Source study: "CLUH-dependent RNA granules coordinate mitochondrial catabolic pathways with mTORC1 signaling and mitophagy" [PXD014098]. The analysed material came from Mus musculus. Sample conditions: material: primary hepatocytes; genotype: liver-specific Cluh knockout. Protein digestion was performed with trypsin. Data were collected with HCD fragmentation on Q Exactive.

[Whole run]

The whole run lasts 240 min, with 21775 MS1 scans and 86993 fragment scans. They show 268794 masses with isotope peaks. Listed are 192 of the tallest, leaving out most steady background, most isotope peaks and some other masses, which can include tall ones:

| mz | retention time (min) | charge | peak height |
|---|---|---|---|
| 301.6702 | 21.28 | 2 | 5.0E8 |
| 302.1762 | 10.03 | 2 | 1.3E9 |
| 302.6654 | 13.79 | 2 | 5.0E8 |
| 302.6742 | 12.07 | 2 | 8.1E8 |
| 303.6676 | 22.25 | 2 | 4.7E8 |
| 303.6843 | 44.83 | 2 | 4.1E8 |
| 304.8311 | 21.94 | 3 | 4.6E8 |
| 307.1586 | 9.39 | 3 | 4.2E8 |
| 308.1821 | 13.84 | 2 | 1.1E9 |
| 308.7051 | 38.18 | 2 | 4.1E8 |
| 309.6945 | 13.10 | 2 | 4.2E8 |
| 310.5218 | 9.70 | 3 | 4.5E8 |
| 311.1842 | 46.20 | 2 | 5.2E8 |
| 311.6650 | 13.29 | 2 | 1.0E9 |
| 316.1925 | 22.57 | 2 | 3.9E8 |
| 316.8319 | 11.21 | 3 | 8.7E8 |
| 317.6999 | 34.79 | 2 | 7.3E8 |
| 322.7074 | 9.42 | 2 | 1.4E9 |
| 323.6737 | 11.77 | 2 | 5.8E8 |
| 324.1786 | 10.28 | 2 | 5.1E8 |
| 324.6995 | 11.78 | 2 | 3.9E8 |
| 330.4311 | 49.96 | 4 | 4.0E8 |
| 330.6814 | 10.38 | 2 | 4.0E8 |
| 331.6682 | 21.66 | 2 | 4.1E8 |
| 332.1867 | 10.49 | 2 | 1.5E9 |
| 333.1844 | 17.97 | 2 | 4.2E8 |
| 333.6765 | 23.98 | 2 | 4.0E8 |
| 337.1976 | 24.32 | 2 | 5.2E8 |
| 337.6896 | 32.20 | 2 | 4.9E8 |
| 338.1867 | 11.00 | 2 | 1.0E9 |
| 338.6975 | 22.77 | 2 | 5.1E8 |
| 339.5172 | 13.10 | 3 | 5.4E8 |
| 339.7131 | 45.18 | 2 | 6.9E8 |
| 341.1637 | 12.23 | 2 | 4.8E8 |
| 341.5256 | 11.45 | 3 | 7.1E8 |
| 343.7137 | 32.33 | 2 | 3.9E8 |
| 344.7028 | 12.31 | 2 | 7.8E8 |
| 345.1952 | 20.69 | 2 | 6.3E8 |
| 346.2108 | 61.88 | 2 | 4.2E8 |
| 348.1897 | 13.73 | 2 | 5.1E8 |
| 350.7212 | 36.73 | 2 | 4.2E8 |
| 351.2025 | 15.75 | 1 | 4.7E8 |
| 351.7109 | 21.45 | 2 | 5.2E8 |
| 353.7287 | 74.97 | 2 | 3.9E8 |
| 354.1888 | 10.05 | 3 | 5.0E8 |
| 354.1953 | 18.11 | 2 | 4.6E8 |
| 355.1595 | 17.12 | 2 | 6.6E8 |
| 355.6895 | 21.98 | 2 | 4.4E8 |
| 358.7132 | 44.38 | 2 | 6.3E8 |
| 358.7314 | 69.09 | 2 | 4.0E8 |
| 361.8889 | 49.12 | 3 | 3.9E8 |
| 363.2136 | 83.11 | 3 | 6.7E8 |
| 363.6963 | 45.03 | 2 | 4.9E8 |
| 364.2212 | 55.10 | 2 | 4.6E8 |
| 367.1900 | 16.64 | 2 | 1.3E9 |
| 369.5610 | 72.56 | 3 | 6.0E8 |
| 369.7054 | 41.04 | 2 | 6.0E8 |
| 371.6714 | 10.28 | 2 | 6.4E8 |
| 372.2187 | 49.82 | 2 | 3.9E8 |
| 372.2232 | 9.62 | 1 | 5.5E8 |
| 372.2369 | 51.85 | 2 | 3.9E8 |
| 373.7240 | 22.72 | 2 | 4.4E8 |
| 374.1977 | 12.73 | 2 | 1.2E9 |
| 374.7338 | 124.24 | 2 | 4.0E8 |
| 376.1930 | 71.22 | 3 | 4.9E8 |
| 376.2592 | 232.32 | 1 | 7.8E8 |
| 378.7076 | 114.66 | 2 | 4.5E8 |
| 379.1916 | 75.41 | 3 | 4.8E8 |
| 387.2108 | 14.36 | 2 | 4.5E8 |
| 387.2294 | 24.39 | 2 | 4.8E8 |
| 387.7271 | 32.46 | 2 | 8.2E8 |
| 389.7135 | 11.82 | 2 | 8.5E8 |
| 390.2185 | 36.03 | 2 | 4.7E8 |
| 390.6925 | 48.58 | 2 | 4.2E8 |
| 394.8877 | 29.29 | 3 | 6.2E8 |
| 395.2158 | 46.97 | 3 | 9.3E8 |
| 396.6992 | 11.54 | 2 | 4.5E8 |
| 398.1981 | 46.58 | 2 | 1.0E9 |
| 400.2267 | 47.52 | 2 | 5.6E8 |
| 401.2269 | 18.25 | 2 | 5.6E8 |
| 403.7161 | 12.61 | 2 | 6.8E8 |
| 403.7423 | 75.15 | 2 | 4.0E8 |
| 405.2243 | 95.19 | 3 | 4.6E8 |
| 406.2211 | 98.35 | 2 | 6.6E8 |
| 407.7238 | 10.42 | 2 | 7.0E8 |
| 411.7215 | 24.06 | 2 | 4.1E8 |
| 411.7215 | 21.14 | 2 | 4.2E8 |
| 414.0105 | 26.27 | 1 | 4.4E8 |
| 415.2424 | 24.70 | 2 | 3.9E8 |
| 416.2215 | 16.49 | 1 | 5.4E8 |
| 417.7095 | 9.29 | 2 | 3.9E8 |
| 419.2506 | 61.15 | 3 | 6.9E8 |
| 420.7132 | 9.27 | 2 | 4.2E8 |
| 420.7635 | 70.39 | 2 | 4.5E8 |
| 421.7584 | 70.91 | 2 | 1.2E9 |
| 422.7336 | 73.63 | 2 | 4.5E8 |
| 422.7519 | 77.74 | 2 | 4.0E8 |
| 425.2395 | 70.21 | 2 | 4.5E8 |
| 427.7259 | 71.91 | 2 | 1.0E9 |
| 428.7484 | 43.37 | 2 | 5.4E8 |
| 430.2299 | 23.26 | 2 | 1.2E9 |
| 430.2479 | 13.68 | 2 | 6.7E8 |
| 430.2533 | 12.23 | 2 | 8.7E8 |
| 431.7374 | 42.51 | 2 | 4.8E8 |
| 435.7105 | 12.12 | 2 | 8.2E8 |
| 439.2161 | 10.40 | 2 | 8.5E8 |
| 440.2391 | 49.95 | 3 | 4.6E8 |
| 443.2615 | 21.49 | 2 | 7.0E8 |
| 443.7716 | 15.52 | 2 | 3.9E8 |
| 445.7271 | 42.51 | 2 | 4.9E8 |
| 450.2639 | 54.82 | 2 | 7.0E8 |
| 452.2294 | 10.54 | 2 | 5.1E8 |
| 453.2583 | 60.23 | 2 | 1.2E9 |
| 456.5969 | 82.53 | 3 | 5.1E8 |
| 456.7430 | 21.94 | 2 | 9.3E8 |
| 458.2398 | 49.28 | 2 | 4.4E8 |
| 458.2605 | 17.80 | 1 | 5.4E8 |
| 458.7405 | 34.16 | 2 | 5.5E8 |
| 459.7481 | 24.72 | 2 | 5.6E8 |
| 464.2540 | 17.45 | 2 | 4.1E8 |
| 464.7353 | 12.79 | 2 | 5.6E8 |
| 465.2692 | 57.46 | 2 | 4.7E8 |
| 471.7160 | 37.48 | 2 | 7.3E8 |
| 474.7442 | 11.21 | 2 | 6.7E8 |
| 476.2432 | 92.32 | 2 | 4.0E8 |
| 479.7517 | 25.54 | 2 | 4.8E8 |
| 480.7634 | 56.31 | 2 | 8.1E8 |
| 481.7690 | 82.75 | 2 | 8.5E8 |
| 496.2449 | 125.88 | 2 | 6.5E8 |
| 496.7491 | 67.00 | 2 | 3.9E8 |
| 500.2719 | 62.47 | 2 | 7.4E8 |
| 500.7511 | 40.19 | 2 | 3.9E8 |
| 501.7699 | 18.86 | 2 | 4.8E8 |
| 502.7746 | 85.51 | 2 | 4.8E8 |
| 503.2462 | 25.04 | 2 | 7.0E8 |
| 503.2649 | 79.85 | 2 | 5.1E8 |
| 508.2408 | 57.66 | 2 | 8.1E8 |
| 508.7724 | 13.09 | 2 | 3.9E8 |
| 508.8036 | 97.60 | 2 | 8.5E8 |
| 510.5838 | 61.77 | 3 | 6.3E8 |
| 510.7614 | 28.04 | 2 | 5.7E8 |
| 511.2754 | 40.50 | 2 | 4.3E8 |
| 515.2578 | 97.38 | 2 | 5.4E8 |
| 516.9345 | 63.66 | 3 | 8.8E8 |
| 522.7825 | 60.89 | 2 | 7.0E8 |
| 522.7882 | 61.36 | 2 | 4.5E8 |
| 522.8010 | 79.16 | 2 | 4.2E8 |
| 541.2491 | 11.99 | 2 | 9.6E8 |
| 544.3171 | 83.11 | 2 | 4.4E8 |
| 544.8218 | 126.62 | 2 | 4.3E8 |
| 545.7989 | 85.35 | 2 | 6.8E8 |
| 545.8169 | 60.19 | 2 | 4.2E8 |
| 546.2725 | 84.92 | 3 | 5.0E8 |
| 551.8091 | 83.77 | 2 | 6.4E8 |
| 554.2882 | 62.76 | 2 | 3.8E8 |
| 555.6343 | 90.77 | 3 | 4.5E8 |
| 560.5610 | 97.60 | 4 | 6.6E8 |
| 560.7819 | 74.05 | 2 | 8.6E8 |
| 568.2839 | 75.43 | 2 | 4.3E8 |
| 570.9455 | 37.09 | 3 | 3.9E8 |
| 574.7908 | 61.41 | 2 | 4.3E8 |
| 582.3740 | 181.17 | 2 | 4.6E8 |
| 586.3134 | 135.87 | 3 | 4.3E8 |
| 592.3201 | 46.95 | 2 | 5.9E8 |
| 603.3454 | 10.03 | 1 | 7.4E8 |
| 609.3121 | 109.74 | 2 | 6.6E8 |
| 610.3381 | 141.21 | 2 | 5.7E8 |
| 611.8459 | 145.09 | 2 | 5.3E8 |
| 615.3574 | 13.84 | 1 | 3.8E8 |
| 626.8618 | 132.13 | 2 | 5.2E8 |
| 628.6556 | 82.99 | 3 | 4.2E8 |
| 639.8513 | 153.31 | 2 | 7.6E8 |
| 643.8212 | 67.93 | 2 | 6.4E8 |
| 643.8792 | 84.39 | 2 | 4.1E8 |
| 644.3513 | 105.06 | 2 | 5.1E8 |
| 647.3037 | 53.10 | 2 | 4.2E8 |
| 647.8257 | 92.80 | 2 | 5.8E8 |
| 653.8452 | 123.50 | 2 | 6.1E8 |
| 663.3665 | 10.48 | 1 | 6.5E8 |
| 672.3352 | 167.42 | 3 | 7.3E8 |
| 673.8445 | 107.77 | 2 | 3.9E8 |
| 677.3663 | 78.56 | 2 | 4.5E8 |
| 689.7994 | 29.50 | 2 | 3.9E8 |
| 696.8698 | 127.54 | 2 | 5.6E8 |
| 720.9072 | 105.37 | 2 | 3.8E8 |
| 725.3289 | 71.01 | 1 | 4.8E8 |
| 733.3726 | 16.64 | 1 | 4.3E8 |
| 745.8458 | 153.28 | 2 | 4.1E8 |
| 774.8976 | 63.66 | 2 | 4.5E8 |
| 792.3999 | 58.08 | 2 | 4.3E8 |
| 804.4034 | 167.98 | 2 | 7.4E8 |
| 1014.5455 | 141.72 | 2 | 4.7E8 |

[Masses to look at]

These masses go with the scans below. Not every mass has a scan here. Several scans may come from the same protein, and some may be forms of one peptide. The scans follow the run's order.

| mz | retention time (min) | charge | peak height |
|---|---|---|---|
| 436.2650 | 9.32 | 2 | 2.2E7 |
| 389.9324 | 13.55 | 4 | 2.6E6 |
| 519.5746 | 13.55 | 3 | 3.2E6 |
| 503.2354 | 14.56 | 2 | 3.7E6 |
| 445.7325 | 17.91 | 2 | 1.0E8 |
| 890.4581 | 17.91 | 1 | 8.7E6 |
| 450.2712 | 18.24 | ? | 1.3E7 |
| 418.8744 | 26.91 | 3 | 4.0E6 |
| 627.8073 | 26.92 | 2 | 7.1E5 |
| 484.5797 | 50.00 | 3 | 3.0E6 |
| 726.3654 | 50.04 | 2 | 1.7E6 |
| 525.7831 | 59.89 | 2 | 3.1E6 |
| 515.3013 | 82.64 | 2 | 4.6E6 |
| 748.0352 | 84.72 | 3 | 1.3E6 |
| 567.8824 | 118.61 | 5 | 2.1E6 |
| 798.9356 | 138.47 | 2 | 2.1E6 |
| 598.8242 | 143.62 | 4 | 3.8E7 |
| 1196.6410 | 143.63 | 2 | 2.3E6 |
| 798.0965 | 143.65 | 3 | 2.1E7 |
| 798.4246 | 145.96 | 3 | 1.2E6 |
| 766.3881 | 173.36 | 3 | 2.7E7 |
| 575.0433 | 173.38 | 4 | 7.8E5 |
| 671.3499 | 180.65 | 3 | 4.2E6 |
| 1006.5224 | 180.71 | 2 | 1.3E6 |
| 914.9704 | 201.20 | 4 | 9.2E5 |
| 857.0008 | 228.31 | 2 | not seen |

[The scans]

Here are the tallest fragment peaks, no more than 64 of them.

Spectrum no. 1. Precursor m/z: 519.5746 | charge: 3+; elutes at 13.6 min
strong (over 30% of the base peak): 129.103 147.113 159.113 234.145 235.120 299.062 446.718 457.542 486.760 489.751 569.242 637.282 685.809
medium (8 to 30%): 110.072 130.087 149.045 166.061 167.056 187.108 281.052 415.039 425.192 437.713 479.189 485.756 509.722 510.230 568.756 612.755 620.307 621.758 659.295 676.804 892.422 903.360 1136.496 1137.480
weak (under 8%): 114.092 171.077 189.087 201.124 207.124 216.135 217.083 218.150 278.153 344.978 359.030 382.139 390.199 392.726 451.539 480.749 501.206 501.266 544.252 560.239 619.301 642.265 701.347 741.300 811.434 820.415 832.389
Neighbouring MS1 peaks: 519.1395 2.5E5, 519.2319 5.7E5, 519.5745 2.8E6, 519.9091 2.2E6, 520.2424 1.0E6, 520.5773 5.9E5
Best hit: SVPHEDYRSHDSK 99%
Source protein: Myelin expression factor 2 (Myef2, Q8C854)
Fragment matches: {"110.072": "immonium H", "129.103": "y1-H2O", "130.087": "y1-NH3", "147.113": "y1", "159.113": "a2", "187.108": "b2", "216.135": "y2-H2O", "234.145": "y2", "382.139": "internal HED", "425.192": "y10 3+", "437.713": "y7-H2O 2+", "446.718": "y7 2+", "457.542": "y11 3+", "479.189": "internal PHED", "560.239": "y9-NH3 2+", "568.756": "y9 2+", "637.282": "y10 2+", "676.804": "y11-H2O 2+", "685.809": "y11 2+", "892.422": "y7", "1136.496": "y9"}

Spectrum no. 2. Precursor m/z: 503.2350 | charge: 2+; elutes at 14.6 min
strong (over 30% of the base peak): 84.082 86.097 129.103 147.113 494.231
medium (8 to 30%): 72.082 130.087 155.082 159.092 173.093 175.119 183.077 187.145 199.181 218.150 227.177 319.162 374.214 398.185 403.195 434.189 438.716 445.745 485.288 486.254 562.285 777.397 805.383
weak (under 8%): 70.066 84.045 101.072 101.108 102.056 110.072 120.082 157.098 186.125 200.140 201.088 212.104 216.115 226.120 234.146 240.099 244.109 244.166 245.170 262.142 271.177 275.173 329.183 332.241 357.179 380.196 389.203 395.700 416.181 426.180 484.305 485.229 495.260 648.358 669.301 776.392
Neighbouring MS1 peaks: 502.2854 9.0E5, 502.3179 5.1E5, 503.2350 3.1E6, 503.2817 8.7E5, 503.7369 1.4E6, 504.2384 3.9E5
Best hit: EAGWKDGDK 99%
Source protein: Serum amyloid A-2 protein (Saa2, P05367)
Fragment matches: {"84.045": "immonium E-H2O", "84.082": "immonium K-NH3", "101.108": "immonium K", "102.056": "a1", "129.103": "y1-H2O", "130.087": "y1-NH3", "147.113": "y1", "159.092": "immonium W", "173.093": "a2", "183.077": "b2-H2O", "201.088": "b2", "216.115": "internal GW-CO", "240.099": "b3-H2O", "244.109": "internal GW", "262.142": "y2", "319.162": "y3", "403.195": "y7 2+", "416.181": "y4-H2O", "426.180": "b4-H2O", "434.189": "y4", "438.716": "y8 2+", "494.231": "parent-H2O 2+", "562.285": "y5", "669.301": "b6-H2O", "805.383": "y7"}

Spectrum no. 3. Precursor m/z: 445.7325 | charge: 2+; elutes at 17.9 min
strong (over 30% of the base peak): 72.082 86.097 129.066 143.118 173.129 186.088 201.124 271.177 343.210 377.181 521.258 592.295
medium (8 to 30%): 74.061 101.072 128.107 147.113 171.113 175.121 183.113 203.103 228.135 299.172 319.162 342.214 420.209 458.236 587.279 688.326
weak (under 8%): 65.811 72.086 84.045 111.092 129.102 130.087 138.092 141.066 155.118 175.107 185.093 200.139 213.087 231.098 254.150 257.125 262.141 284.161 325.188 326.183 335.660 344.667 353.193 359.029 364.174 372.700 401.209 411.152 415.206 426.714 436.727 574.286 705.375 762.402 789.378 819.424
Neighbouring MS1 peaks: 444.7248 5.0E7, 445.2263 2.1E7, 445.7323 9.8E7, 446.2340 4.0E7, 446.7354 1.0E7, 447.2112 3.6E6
Best hit: AGGLATTGDK 99%
Source protein: Fructose-1,6-bisphosphatase 1 (Fbp1, Q9QXD6)
Fragment matches: {"74.061": "immonium T", "86.097": "immonium L/I", "101.072": "a2", "129.066": "b2", "129.102": "y1-H2O", "130.087": "y1-NH3", "147.113": "y1", "186.088": "b3", "228.135": "internal GGL", "262.141": "y2", "271.177": "a4", "299.172": "b4", "319.162": "y3", "353.193": "y7 2+", "372.700": "y8-H2O 2+", "401.209": "y9-H2O 2+", "420.209": "y4", "436.727": "parent-H2O 2+", "521.258": "y5", "574.286": "y6-H2O", "592.295": "y6", "705.375": "y7", "762.402": "y8", "819.424": "y9"}

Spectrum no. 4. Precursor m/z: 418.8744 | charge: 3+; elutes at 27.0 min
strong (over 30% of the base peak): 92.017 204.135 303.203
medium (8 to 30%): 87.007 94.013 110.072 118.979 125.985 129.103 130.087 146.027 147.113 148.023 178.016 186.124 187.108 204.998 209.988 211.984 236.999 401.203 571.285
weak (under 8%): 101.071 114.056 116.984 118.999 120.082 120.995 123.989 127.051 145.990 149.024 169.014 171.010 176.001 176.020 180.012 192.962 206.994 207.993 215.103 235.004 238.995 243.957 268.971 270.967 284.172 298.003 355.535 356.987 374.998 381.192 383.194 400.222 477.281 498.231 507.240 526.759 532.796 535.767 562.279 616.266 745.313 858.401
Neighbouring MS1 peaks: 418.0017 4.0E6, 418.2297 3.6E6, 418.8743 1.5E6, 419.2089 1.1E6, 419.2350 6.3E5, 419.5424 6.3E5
Best hit: (+42.01)-AASRDADEIHK 90%
Source protein: Arsenite methyltransferase (As3mt, Q91WU5)
Fragment matches: {"110.072": "immonium H", "114.056": "b1", "129.103": "y1-H2O", "130.087": "y1-NH3", "147.113": "y1", "284.172": "y2", "381.192": "y10 3+", "526.759": "y9-H2O 2+", "535.767": "y9 2+", "562.279": "y10-H2O 2+", "571.285": "y10 2+"}

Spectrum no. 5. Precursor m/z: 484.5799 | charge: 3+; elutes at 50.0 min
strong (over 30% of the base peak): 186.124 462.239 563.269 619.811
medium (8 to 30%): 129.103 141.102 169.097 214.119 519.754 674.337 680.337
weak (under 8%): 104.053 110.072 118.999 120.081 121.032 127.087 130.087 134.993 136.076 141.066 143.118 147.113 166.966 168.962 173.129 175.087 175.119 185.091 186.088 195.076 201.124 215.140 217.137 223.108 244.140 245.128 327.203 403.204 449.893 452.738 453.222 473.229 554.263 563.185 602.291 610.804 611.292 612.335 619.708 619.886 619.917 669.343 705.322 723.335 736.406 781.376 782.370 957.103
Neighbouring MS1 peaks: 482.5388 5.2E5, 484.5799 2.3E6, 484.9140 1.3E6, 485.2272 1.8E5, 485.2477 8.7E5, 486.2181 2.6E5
Best hit: NVLSDSRPASYSR 99%
Source protein: Coronin-1B (Coro1b, Q9WUM3)
Fragment matches: {"136.076": "immonium Y", "141.102": "internal PA-CO", "169.097": "internal PA", "173.129": "internal LS-CO", "175.119": "y1", "186.124": "a2", "201.124": "internal LS", "214.119": "b2", "244.140": "y2-H2O", "245.128": "y2-NH3", "327.203": "b3", "462.239": "y8 2+", "519.754": "y9 2+", "554.263": "y10-H2O 2+", "563.269": "y10 2+", "610.804": "y11-H2O 2+", "611.292": "y11-NH3 2+", "619.811": "y11 2+", "669.343": "y12 2+", "680.337": "y6"}

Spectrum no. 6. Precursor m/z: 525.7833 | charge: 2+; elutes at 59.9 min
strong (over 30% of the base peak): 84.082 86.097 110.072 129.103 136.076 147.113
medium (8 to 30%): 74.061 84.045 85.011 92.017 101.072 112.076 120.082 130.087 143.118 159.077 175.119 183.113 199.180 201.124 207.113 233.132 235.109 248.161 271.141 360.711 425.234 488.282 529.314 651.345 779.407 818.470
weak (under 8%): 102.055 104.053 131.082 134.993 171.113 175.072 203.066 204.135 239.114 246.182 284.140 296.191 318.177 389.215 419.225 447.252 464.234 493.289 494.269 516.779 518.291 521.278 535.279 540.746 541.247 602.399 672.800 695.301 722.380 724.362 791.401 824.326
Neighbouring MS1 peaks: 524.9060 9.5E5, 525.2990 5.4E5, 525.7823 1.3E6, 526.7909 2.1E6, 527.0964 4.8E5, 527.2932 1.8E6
Best hit: TGIGAYVANGK 99%
Source protein: Putative gag-pol protein (gag-pol, A0A346I7J8)
Fragment matches: {"74.061": "a1", "84.082": "immonium K-NH3", "86.097": "immonium L/I", "129.103": "y1-H2O", "130.087": "y1-NH3", "131.082": "a2", "136.076": "immonium Y", "147.113": "y1", "159.077": "b2", "204.135": "y2", "318.177": "y3", "389.215": "y4", "488.282": "y5", "516.779": "parent-H2O 2+", "651.345": "y6", "722.380": "y7", "779.407": "y8"}

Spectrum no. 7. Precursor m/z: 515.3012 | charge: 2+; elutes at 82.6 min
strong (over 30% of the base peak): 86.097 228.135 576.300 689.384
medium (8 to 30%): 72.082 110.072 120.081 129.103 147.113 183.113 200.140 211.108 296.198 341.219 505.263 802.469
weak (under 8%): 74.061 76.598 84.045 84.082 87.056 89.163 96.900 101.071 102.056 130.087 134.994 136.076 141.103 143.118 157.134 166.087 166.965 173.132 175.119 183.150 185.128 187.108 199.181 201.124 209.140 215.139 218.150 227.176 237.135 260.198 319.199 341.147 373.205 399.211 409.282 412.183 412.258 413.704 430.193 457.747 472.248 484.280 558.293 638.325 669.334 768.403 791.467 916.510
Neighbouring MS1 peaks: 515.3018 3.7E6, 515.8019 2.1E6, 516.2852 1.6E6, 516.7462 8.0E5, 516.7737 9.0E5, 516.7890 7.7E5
Best hit: INILAGETAK 99%
Source protein: UbiA prenyltransferase domain-containing protein 1 (Ubiad1, Q9DC60)
Fragment matches: {"74.061": "immonium T", "84.045": "immonium E-H2O", "84.082": "immonium K-NH3", "86.097": "immonium L/I", "87.056": "immonium N", "102.056": "immonium E", "129.103": "y1-H2O", "130.087": "y1-NH3", "147.113": "y1", "157.134": "internal LA-CO", "185.128": "internal LA", "199.181": "internal IL-CO", "200.140": "a2", "201.124": "y2-NH3", "211.108": "b2-NH3", "218.150": "y2", "227.176": "internal IL", "228.135": "b2", "319.199": "y3", "341.219": "b3", "412.258": "internal NILA", "505.263": "y5", "558.293": "y6-H2O", "576.300": "y6", "689.384": "y7", "802.469": "y8", "916.510": "y9"}

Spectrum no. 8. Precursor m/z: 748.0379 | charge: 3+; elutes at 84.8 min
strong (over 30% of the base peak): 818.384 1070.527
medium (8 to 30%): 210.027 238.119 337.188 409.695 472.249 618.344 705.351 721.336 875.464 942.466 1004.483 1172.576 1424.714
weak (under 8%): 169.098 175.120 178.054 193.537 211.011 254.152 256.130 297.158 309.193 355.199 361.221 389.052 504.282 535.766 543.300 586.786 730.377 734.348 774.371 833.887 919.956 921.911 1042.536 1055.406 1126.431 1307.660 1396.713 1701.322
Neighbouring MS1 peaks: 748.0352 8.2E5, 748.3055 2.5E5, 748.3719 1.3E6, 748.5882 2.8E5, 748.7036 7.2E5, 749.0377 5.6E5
Best hit: DSTTVRNPAQPASVPGGMDVSR 90%
Source protein: Glutamyl-tRNA(Gln) amidotransferase subunit A, mitochondrial (Qrsl1, Q9CZN8)
Fragment matches: {"169.098": "internal PA", "175.120": "y1", "238.119": "internal PAS-H2O", "254.152": "internal VPG", "256.130": "internal PAS", "297.158": "internal PAQ", "355.199": "internal PASV", "361.221": "y3", "409.695": "y8 2+", "535.766": "b10 2+", "586.786": "y12 2+", "721.336": "y7", "774.371": "b7", "818.384": "y8", "942.466": "b9", "1004.483": "y10", "1042.536": "a10", "1070.527": "b10", "1172.576": "y12", "1396.713": "a14", "1424.714": "b14"}

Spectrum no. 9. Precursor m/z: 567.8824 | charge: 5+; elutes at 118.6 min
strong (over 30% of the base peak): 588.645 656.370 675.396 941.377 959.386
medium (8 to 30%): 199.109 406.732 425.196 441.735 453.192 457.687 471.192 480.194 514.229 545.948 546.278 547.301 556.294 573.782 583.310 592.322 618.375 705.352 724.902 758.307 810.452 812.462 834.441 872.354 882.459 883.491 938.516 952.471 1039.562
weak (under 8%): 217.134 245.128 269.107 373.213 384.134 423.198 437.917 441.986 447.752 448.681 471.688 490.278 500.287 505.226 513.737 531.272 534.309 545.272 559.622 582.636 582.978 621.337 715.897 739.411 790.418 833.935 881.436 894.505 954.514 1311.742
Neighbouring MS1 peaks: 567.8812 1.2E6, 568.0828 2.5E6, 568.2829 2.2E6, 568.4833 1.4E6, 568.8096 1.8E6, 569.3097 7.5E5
Best hit: LGDHGYDNSLPSMHPFLAAHGPAFRK 99%
Source protein: Bis(5'-adenosyl)-triphosphatase enpp4 (Enpp4, Q8BTJ4)
Fragment matches: {"217.134": "y3-NH3 2+", "245.128": "internal PF", "269.107": "internal MH", "406.732": "y7 2+", "423.198": "b4", "437.917": "y12 3+", "453.192": "internal PSMH", "471.192": "b9-H2O 2+", "471.688": "b9-NH3 2+", "480.194": "b9 2+", "500.287": "internal PFLAA", "534.309": "y10 2+", "556.294": "y15 3+", "588.645": "y16 3+", "618.375": "y5", "656.370": "y12 2+", "675.396": "y6", "724.902": "y13 2+", "758.307": "b7", "790.418": "y14 2+", "812.462": "y7", "833.935": "y15 2+", "834.441": "y15 2+ isotope", "872.354": "b8", "882.459": "y16 2+", "883.491": "y8", "941.377": "b9-H2O", "954.514": "y9", "959.386": "b9", "1311.742": "y12"}

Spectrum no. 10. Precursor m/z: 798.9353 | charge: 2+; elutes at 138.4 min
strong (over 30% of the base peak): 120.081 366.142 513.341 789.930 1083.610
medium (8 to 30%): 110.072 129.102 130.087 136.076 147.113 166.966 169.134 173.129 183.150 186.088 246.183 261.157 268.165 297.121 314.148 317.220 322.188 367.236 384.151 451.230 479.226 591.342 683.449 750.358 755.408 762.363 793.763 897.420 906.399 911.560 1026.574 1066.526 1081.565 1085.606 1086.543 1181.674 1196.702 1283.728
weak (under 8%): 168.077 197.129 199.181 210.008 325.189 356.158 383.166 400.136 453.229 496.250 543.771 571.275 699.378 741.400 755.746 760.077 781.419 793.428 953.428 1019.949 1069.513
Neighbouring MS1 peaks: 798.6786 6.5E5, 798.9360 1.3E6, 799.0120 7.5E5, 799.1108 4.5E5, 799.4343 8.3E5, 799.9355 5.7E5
Best hit: QGQSLGDLDGIPVAVK 99%
Source protein: Glutamyl-tRNA(Gln) amidotransferase subunit A, mitochondrial (Qrsl1, Q9CZN8)
Fragment matches: {"129.102": "y1-H2O", "130.087": "y1-NH3", "147.113": "y1", "168.077": "b2-H2O", "169.134": "internal PV-CO", "186.088": "b2", "197.129": "internal PV", "246.183": "y2", "268.165": "internal GIP", "297.121": "b3-NH3", "314.148": "b3", "317.220": "y3", "367.236": "internal GIPV", "383.166": "b4-H2O", "384.151": "b4-NH3", "496.250": "b5-H2O", "513.341": "y5", "683.449": "y7", "789.930": "parent-H2O 2+", "911.560": "y9", "953.428": "b10-H2O", "1066.526": "b11-H2O", "1083.610": "y11", "1196.702": "y12", "1283.728": "y13"}

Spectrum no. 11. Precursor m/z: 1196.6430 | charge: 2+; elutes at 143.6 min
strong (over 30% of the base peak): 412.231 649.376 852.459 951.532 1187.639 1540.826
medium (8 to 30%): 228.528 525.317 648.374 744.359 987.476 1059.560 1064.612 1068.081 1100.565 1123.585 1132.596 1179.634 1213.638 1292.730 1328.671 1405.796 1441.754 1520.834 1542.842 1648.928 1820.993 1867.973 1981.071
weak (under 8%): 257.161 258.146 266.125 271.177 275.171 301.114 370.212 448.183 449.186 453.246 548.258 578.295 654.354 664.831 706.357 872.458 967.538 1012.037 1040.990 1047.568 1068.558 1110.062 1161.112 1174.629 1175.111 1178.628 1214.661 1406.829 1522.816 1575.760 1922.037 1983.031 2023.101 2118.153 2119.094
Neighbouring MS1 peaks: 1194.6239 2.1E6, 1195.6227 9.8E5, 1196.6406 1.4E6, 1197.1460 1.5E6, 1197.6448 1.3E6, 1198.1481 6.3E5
Against scan 3, this peptide measures about 1501.82 Da heavier. Shifted by that mass: that scan's y1 to 1648.928 (y14 here), y3 to 1820.993 (y16 here), y4 to 1922.037 (y17 here), y5 to 2023.101 (y18 here).
Best hit: AGGLATTGDKDILDIVPTEIHQK 99%
Source protein: Fructose-1,6-bisphosphatase 1 (Fbp1, Q9QXD6)
Fragment matches: {"257.161": "y2-H2O", "258.146": "y2-NH3", "266.125": "internal HQ", "275.171": "y2", "370.212": "b5", "412.231": "y3", "453.246": "b6-H2O", "525.317": "y4", "578.295": "internal PTEIH", "654.354": "y5", "664.831": "b14 2+", "706.357": "internal PTEIHQ", "744.359": "b9", "852.459": "y7", "872.458": "b10", "951.532": "y8", "987.476": "b11", "1012.037": "y18 2+", "1047.568": "y19 2+", "1059.560": "b21 2+", "1064.612": "y9", "1100.565": "b12", "1123.585": "b22 2+", "1132.596": "y21 2+", "1161.112": "y22 2+", "1179.634": "y10", "1187.639": "parent-H2O 2+", "1213.638": "b13", "1292.730": "y11", "1328.671": "b14", "1405.796": "y12", "1441.754": "b15", "1520.834": "y13", "1522.816": "b16-H2O", "1540.826": "b16", "1648.928": "y14", "1820.993": "y16", "1867.973": "b19", "1922.037": "y17", "1981.071": "b20", "2023.101": "y18"}

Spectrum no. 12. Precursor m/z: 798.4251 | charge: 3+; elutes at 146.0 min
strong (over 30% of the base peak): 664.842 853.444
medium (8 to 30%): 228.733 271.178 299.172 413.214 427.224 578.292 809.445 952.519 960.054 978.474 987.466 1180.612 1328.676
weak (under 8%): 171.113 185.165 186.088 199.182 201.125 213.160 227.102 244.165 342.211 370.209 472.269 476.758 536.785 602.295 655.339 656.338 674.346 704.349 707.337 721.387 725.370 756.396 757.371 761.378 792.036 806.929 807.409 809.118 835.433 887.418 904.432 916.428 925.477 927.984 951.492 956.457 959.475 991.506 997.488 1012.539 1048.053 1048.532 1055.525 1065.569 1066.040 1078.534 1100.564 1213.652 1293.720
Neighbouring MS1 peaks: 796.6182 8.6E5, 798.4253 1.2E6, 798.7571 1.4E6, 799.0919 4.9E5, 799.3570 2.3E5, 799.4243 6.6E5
Against scan 11, this peptide measures about 0.98 Da heavier. The peaks in common include scan 11's b5, b11, b12, b13, b14 and b14 2+. Shifted by that mass: that scan's y3 to 413.214, y5 to 655.339, y7 to 853.444, y8 to 952.519, y10 to 1180.612.
Best hit: AGGLATTGDKDILDIVPTEIHQ(+0.98)K 90%
Source protein: Fructose-1,6-bisphosphatase 1 (Fbp1, Q9QXD6)
Fragment matches: {"171.113": "internal GL", "185.165": "internal IV-CO", "186.088": "b3", "213.160": "internal IV", "271.178": "a4", "299.172": "b4", "370.209": "b5", "413.214": "y3", "427.224": "y7 2+", "476.758": "y8 2+", "578.292": "internal PTEIH", "655.339": "y5", "656.338": "b14-NH3 2+", "664.842": "b14 2+", "707.337": "internal PTEIHQ(+0.98)", "721.387": "b15 2+", "756.396": "y6", "835.433": "y7-H2O", "853.444": "y7", "925.477": "b19-H2O 2+", "952.519": "y8", "987.466": "b11", "1012.539": "y18 2+", "1048.053": "y19 2+", "1100.564": "b12", "1180.612": "y10", "1213.652": "b13", "1293.720": "y11", "1328.676": "b14"}

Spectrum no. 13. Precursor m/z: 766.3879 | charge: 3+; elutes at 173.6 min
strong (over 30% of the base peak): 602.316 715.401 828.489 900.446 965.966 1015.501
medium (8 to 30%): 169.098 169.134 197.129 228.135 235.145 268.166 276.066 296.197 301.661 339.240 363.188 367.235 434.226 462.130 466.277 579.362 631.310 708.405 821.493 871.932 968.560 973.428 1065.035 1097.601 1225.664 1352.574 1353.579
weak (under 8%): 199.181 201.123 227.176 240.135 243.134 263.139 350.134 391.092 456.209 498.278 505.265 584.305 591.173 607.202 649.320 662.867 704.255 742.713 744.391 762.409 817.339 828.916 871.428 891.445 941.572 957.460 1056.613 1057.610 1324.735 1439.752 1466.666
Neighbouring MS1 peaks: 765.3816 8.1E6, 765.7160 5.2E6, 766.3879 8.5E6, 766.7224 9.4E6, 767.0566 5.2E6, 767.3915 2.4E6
Best hit: APVVMGSSEDVQEFLEIYRK 99%
Source protein: Fructose-1,6-bisphosphatase 1 (Fbp1, Q9QXD6)
Fragment matches: {"169.098": "b2", "169.134": "internal PV-CO", "197.129": "internal PV", "228.135": "internal VQ", "243.134": "internal LE", "268.166": "b3", "296.197": "internal PVV", "339.240": "a4", "367.235": "b4", "466.277": "y3", "498.278": "b5", "579.362": "y4", "662.867": "y10 2+", "708.405": "y5", "742.713": "y19 3+", "821.493": "y6", "871.932": "y14 2+", "891.445": "y15-H2O 2+", "900.446": "y15 2+", "957.460": "y16-NH3 2+", "965.966": "y16 2+", "968.560": "y7", "973.428": "b10", "1015.501": "y17 2+", "1065.035": "y18 2+", "1097.601": "y8", "1225.664": "y9", "1324.735": "y10", "1439.752": "y11"}

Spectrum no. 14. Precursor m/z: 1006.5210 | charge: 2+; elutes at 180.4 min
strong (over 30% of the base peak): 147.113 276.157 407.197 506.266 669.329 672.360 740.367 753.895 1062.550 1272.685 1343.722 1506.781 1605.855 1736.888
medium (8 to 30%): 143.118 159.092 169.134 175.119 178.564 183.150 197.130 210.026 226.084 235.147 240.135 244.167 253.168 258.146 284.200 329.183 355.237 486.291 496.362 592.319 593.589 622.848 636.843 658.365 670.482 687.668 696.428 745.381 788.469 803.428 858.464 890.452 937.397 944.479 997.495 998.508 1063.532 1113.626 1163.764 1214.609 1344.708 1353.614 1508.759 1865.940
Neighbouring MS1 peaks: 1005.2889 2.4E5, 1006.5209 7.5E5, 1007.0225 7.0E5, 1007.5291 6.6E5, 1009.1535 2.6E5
Best hit: LRLLYEC(+57.02)NPIAYVMEK 99%
Source protein: Fructose-1,6-bisphosphatase 1 (Fbp1, Q9QXD6)
Fragment matches: {"147.113": "y1", "253.168": "b2-NH3", "258.146": "y2-H2O", "276.157": "y2", "407.197": "y3", "496.362": "b4", "506.266": "y4", "636.843": "b10 2+", "669.329": "y5", "672.360": "b11 2+", "740.367": "y6", "745.381": "b12-NH3 2+", "753.895": "b12 2+", "788.469": "b6", "803.428": "b13 2+", "1062.550": "b8", "1272.685": "b10", "1343.722": "b11", "1353.614": "y11", "1506.781": "b12", "1605.855": "b13", "1736.888": "b14", "1865.940": "b15"}

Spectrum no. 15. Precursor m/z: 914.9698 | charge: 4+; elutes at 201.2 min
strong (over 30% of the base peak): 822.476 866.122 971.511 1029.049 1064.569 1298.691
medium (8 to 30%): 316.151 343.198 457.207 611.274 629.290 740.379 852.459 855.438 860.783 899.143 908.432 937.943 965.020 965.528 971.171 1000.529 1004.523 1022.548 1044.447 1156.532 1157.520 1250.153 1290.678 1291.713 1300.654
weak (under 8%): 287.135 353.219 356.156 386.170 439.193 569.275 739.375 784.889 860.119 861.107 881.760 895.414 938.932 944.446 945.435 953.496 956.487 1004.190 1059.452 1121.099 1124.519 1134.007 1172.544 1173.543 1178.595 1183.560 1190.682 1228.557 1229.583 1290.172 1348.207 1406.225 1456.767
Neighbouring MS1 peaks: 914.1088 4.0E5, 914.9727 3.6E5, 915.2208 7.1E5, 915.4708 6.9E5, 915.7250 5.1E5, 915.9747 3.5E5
Best hit: SGASTATAVTDVPSGNLAGAGEAGKLEEVMQELRALR 90%
Source protein: Coronin-1B (Coro1b, Q9WUM3)
Fragment matches: {"316.151": "internal VTD", "343.198": "internal ATAV", "356.156": "internal PSGN", "386.170": "b5-H2O", "457.207": "b6-H2O", "629.290": "b8-H2O", "866.122": "y25 3+", "899.143": "y26 3+", "944.446": "b11-H2O", "956.487": "y17-NH3 2+", "965.020": "y17 2+", "965.528": "y17 2+ isotope", "971.171": "y28 3+", "971.511": "y28 3+ isotope", "1000.529": "y18 2+", "1004.190": "y29 3+", "1004.523": "y29 3+ isotope", "1029.049": "y19 2+", "1064.569": "y20 2+", "1121.099": "y21 2+", "1250.153": "y24 2+", "1290.172": "y25-NH3 2+", "1290.678": "y25-NH3 2+ isotope", "1298.691": "y25 2+", "1348.207": "y26 2+"}

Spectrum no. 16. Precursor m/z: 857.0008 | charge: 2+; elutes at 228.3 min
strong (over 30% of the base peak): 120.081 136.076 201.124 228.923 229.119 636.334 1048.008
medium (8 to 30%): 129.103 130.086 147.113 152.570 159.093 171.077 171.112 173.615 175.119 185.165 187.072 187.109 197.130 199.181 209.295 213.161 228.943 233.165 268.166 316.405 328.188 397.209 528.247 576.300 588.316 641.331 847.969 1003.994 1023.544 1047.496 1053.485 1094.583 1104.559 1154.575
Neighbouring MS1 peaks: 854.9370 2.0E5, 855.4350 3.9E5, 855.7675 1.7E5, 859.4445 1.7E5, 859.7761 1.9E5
Best hit: unassigned

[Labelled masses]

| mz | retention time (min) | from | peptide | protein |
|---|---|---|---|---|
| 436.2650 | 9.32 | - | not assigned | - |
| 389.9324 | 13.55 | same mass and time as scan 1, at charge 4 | SVPHEDYRSHDSK | Myef2 |
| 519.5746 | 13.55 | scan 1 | SVPHEDYRSHDSK | Myef2 |
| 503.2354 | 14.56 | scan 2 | EAGWKDGDK | Saa2 |
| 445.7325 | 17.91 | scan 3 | AGGLATTGDK | Fbp1 |
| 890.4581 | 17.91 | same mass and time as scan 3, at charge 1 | AGGLATTGDK | Fbp1 |
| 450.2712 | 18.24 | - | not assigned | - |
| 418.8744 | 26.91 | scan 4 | (+42.01)-AASRDADEIHK | As3mt |
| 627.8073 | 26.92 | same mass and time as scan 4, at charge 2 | (+42.01)-AASRDADEIHK | As3mt |
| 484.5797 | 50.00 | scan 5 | NVLSDSRPASYSR | Coro1b |
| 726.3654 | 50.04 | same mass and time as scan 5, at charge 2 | NVLSDSRPASYSR | Coro1b |
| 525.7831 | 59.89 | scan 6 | TGIGAYVANGK | gag-pol |
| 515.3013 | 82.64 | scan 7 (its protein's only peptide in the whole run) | INILAGETAK | Ubiad1 (rests on one peptide) |
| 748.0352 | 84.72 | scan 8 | DSTTVRNPAQPASVPGGMDVSR | Qrsl1 |
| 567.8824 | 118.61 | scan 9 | LGDHGYDNSLPSMHPFLAAHGPAFRK | Enpp4 |
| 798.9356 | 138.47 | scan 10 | QGQSLGDLDGIPVAVK | Qrsl1 |
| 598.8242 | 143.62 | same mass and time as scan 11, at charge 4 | AGGLATTGDKDILDIVPTEIHQK | Fbp1 |
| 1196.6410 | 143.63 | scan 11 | AGGLATTGDKDILDIVPTEIHQK | Fbp1 |
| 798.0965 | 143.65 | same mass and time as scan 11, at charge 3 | AGGLATTGDKDILDIVPTEIHQK | Fbp1 |
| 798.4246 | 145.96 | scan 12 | AGGLATTGDKDILDIVPTEIHQ(+0.98)K | Fbp1 |
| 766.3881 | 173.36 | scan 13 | APVVMGSSEDVQEFLEIYRK | Fbp1 |
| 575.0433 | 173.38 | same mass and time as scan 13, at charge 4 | APVVMGSSEDVQEFLEIYRK | Fbp1 |
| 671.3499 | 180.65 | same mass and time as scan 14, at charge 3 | LRLLYEC(+57.02)NPIAYVMEK | Fbp1 |
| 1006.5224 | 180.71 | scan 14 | LRLLYEC(+57.02)NPIAYVMEK | Fbp1 |
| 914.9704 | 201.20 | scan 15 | SGASTATAVTDVPSGNLAGAGEAGKLEEVMQELRALR | Coro1b |
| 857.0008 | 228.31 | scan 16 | not assigned | - |

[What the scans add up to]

- Scans 3, 11, 12, 13 and 14: 4 peptides of Fructose-1,6-bisphosphatase 1 (Fbp1, Q9QXD6). These scans cover residues 276-334 of its 338 residues.
- Scans 5 and 15: 2 peptides of Coronin-1B (Coro1b, Q9WUM3). These scans cover residues 410-459 of its 484 residues.
- Scans 8 and 10: 2 peptides of Glutamyl-tRNA(Gln) amidotransferase subunit A, mitochondrial (Qrsl1, Q9CZN8). These scans cover residues 61-76 and 251-272 of its 525 residues.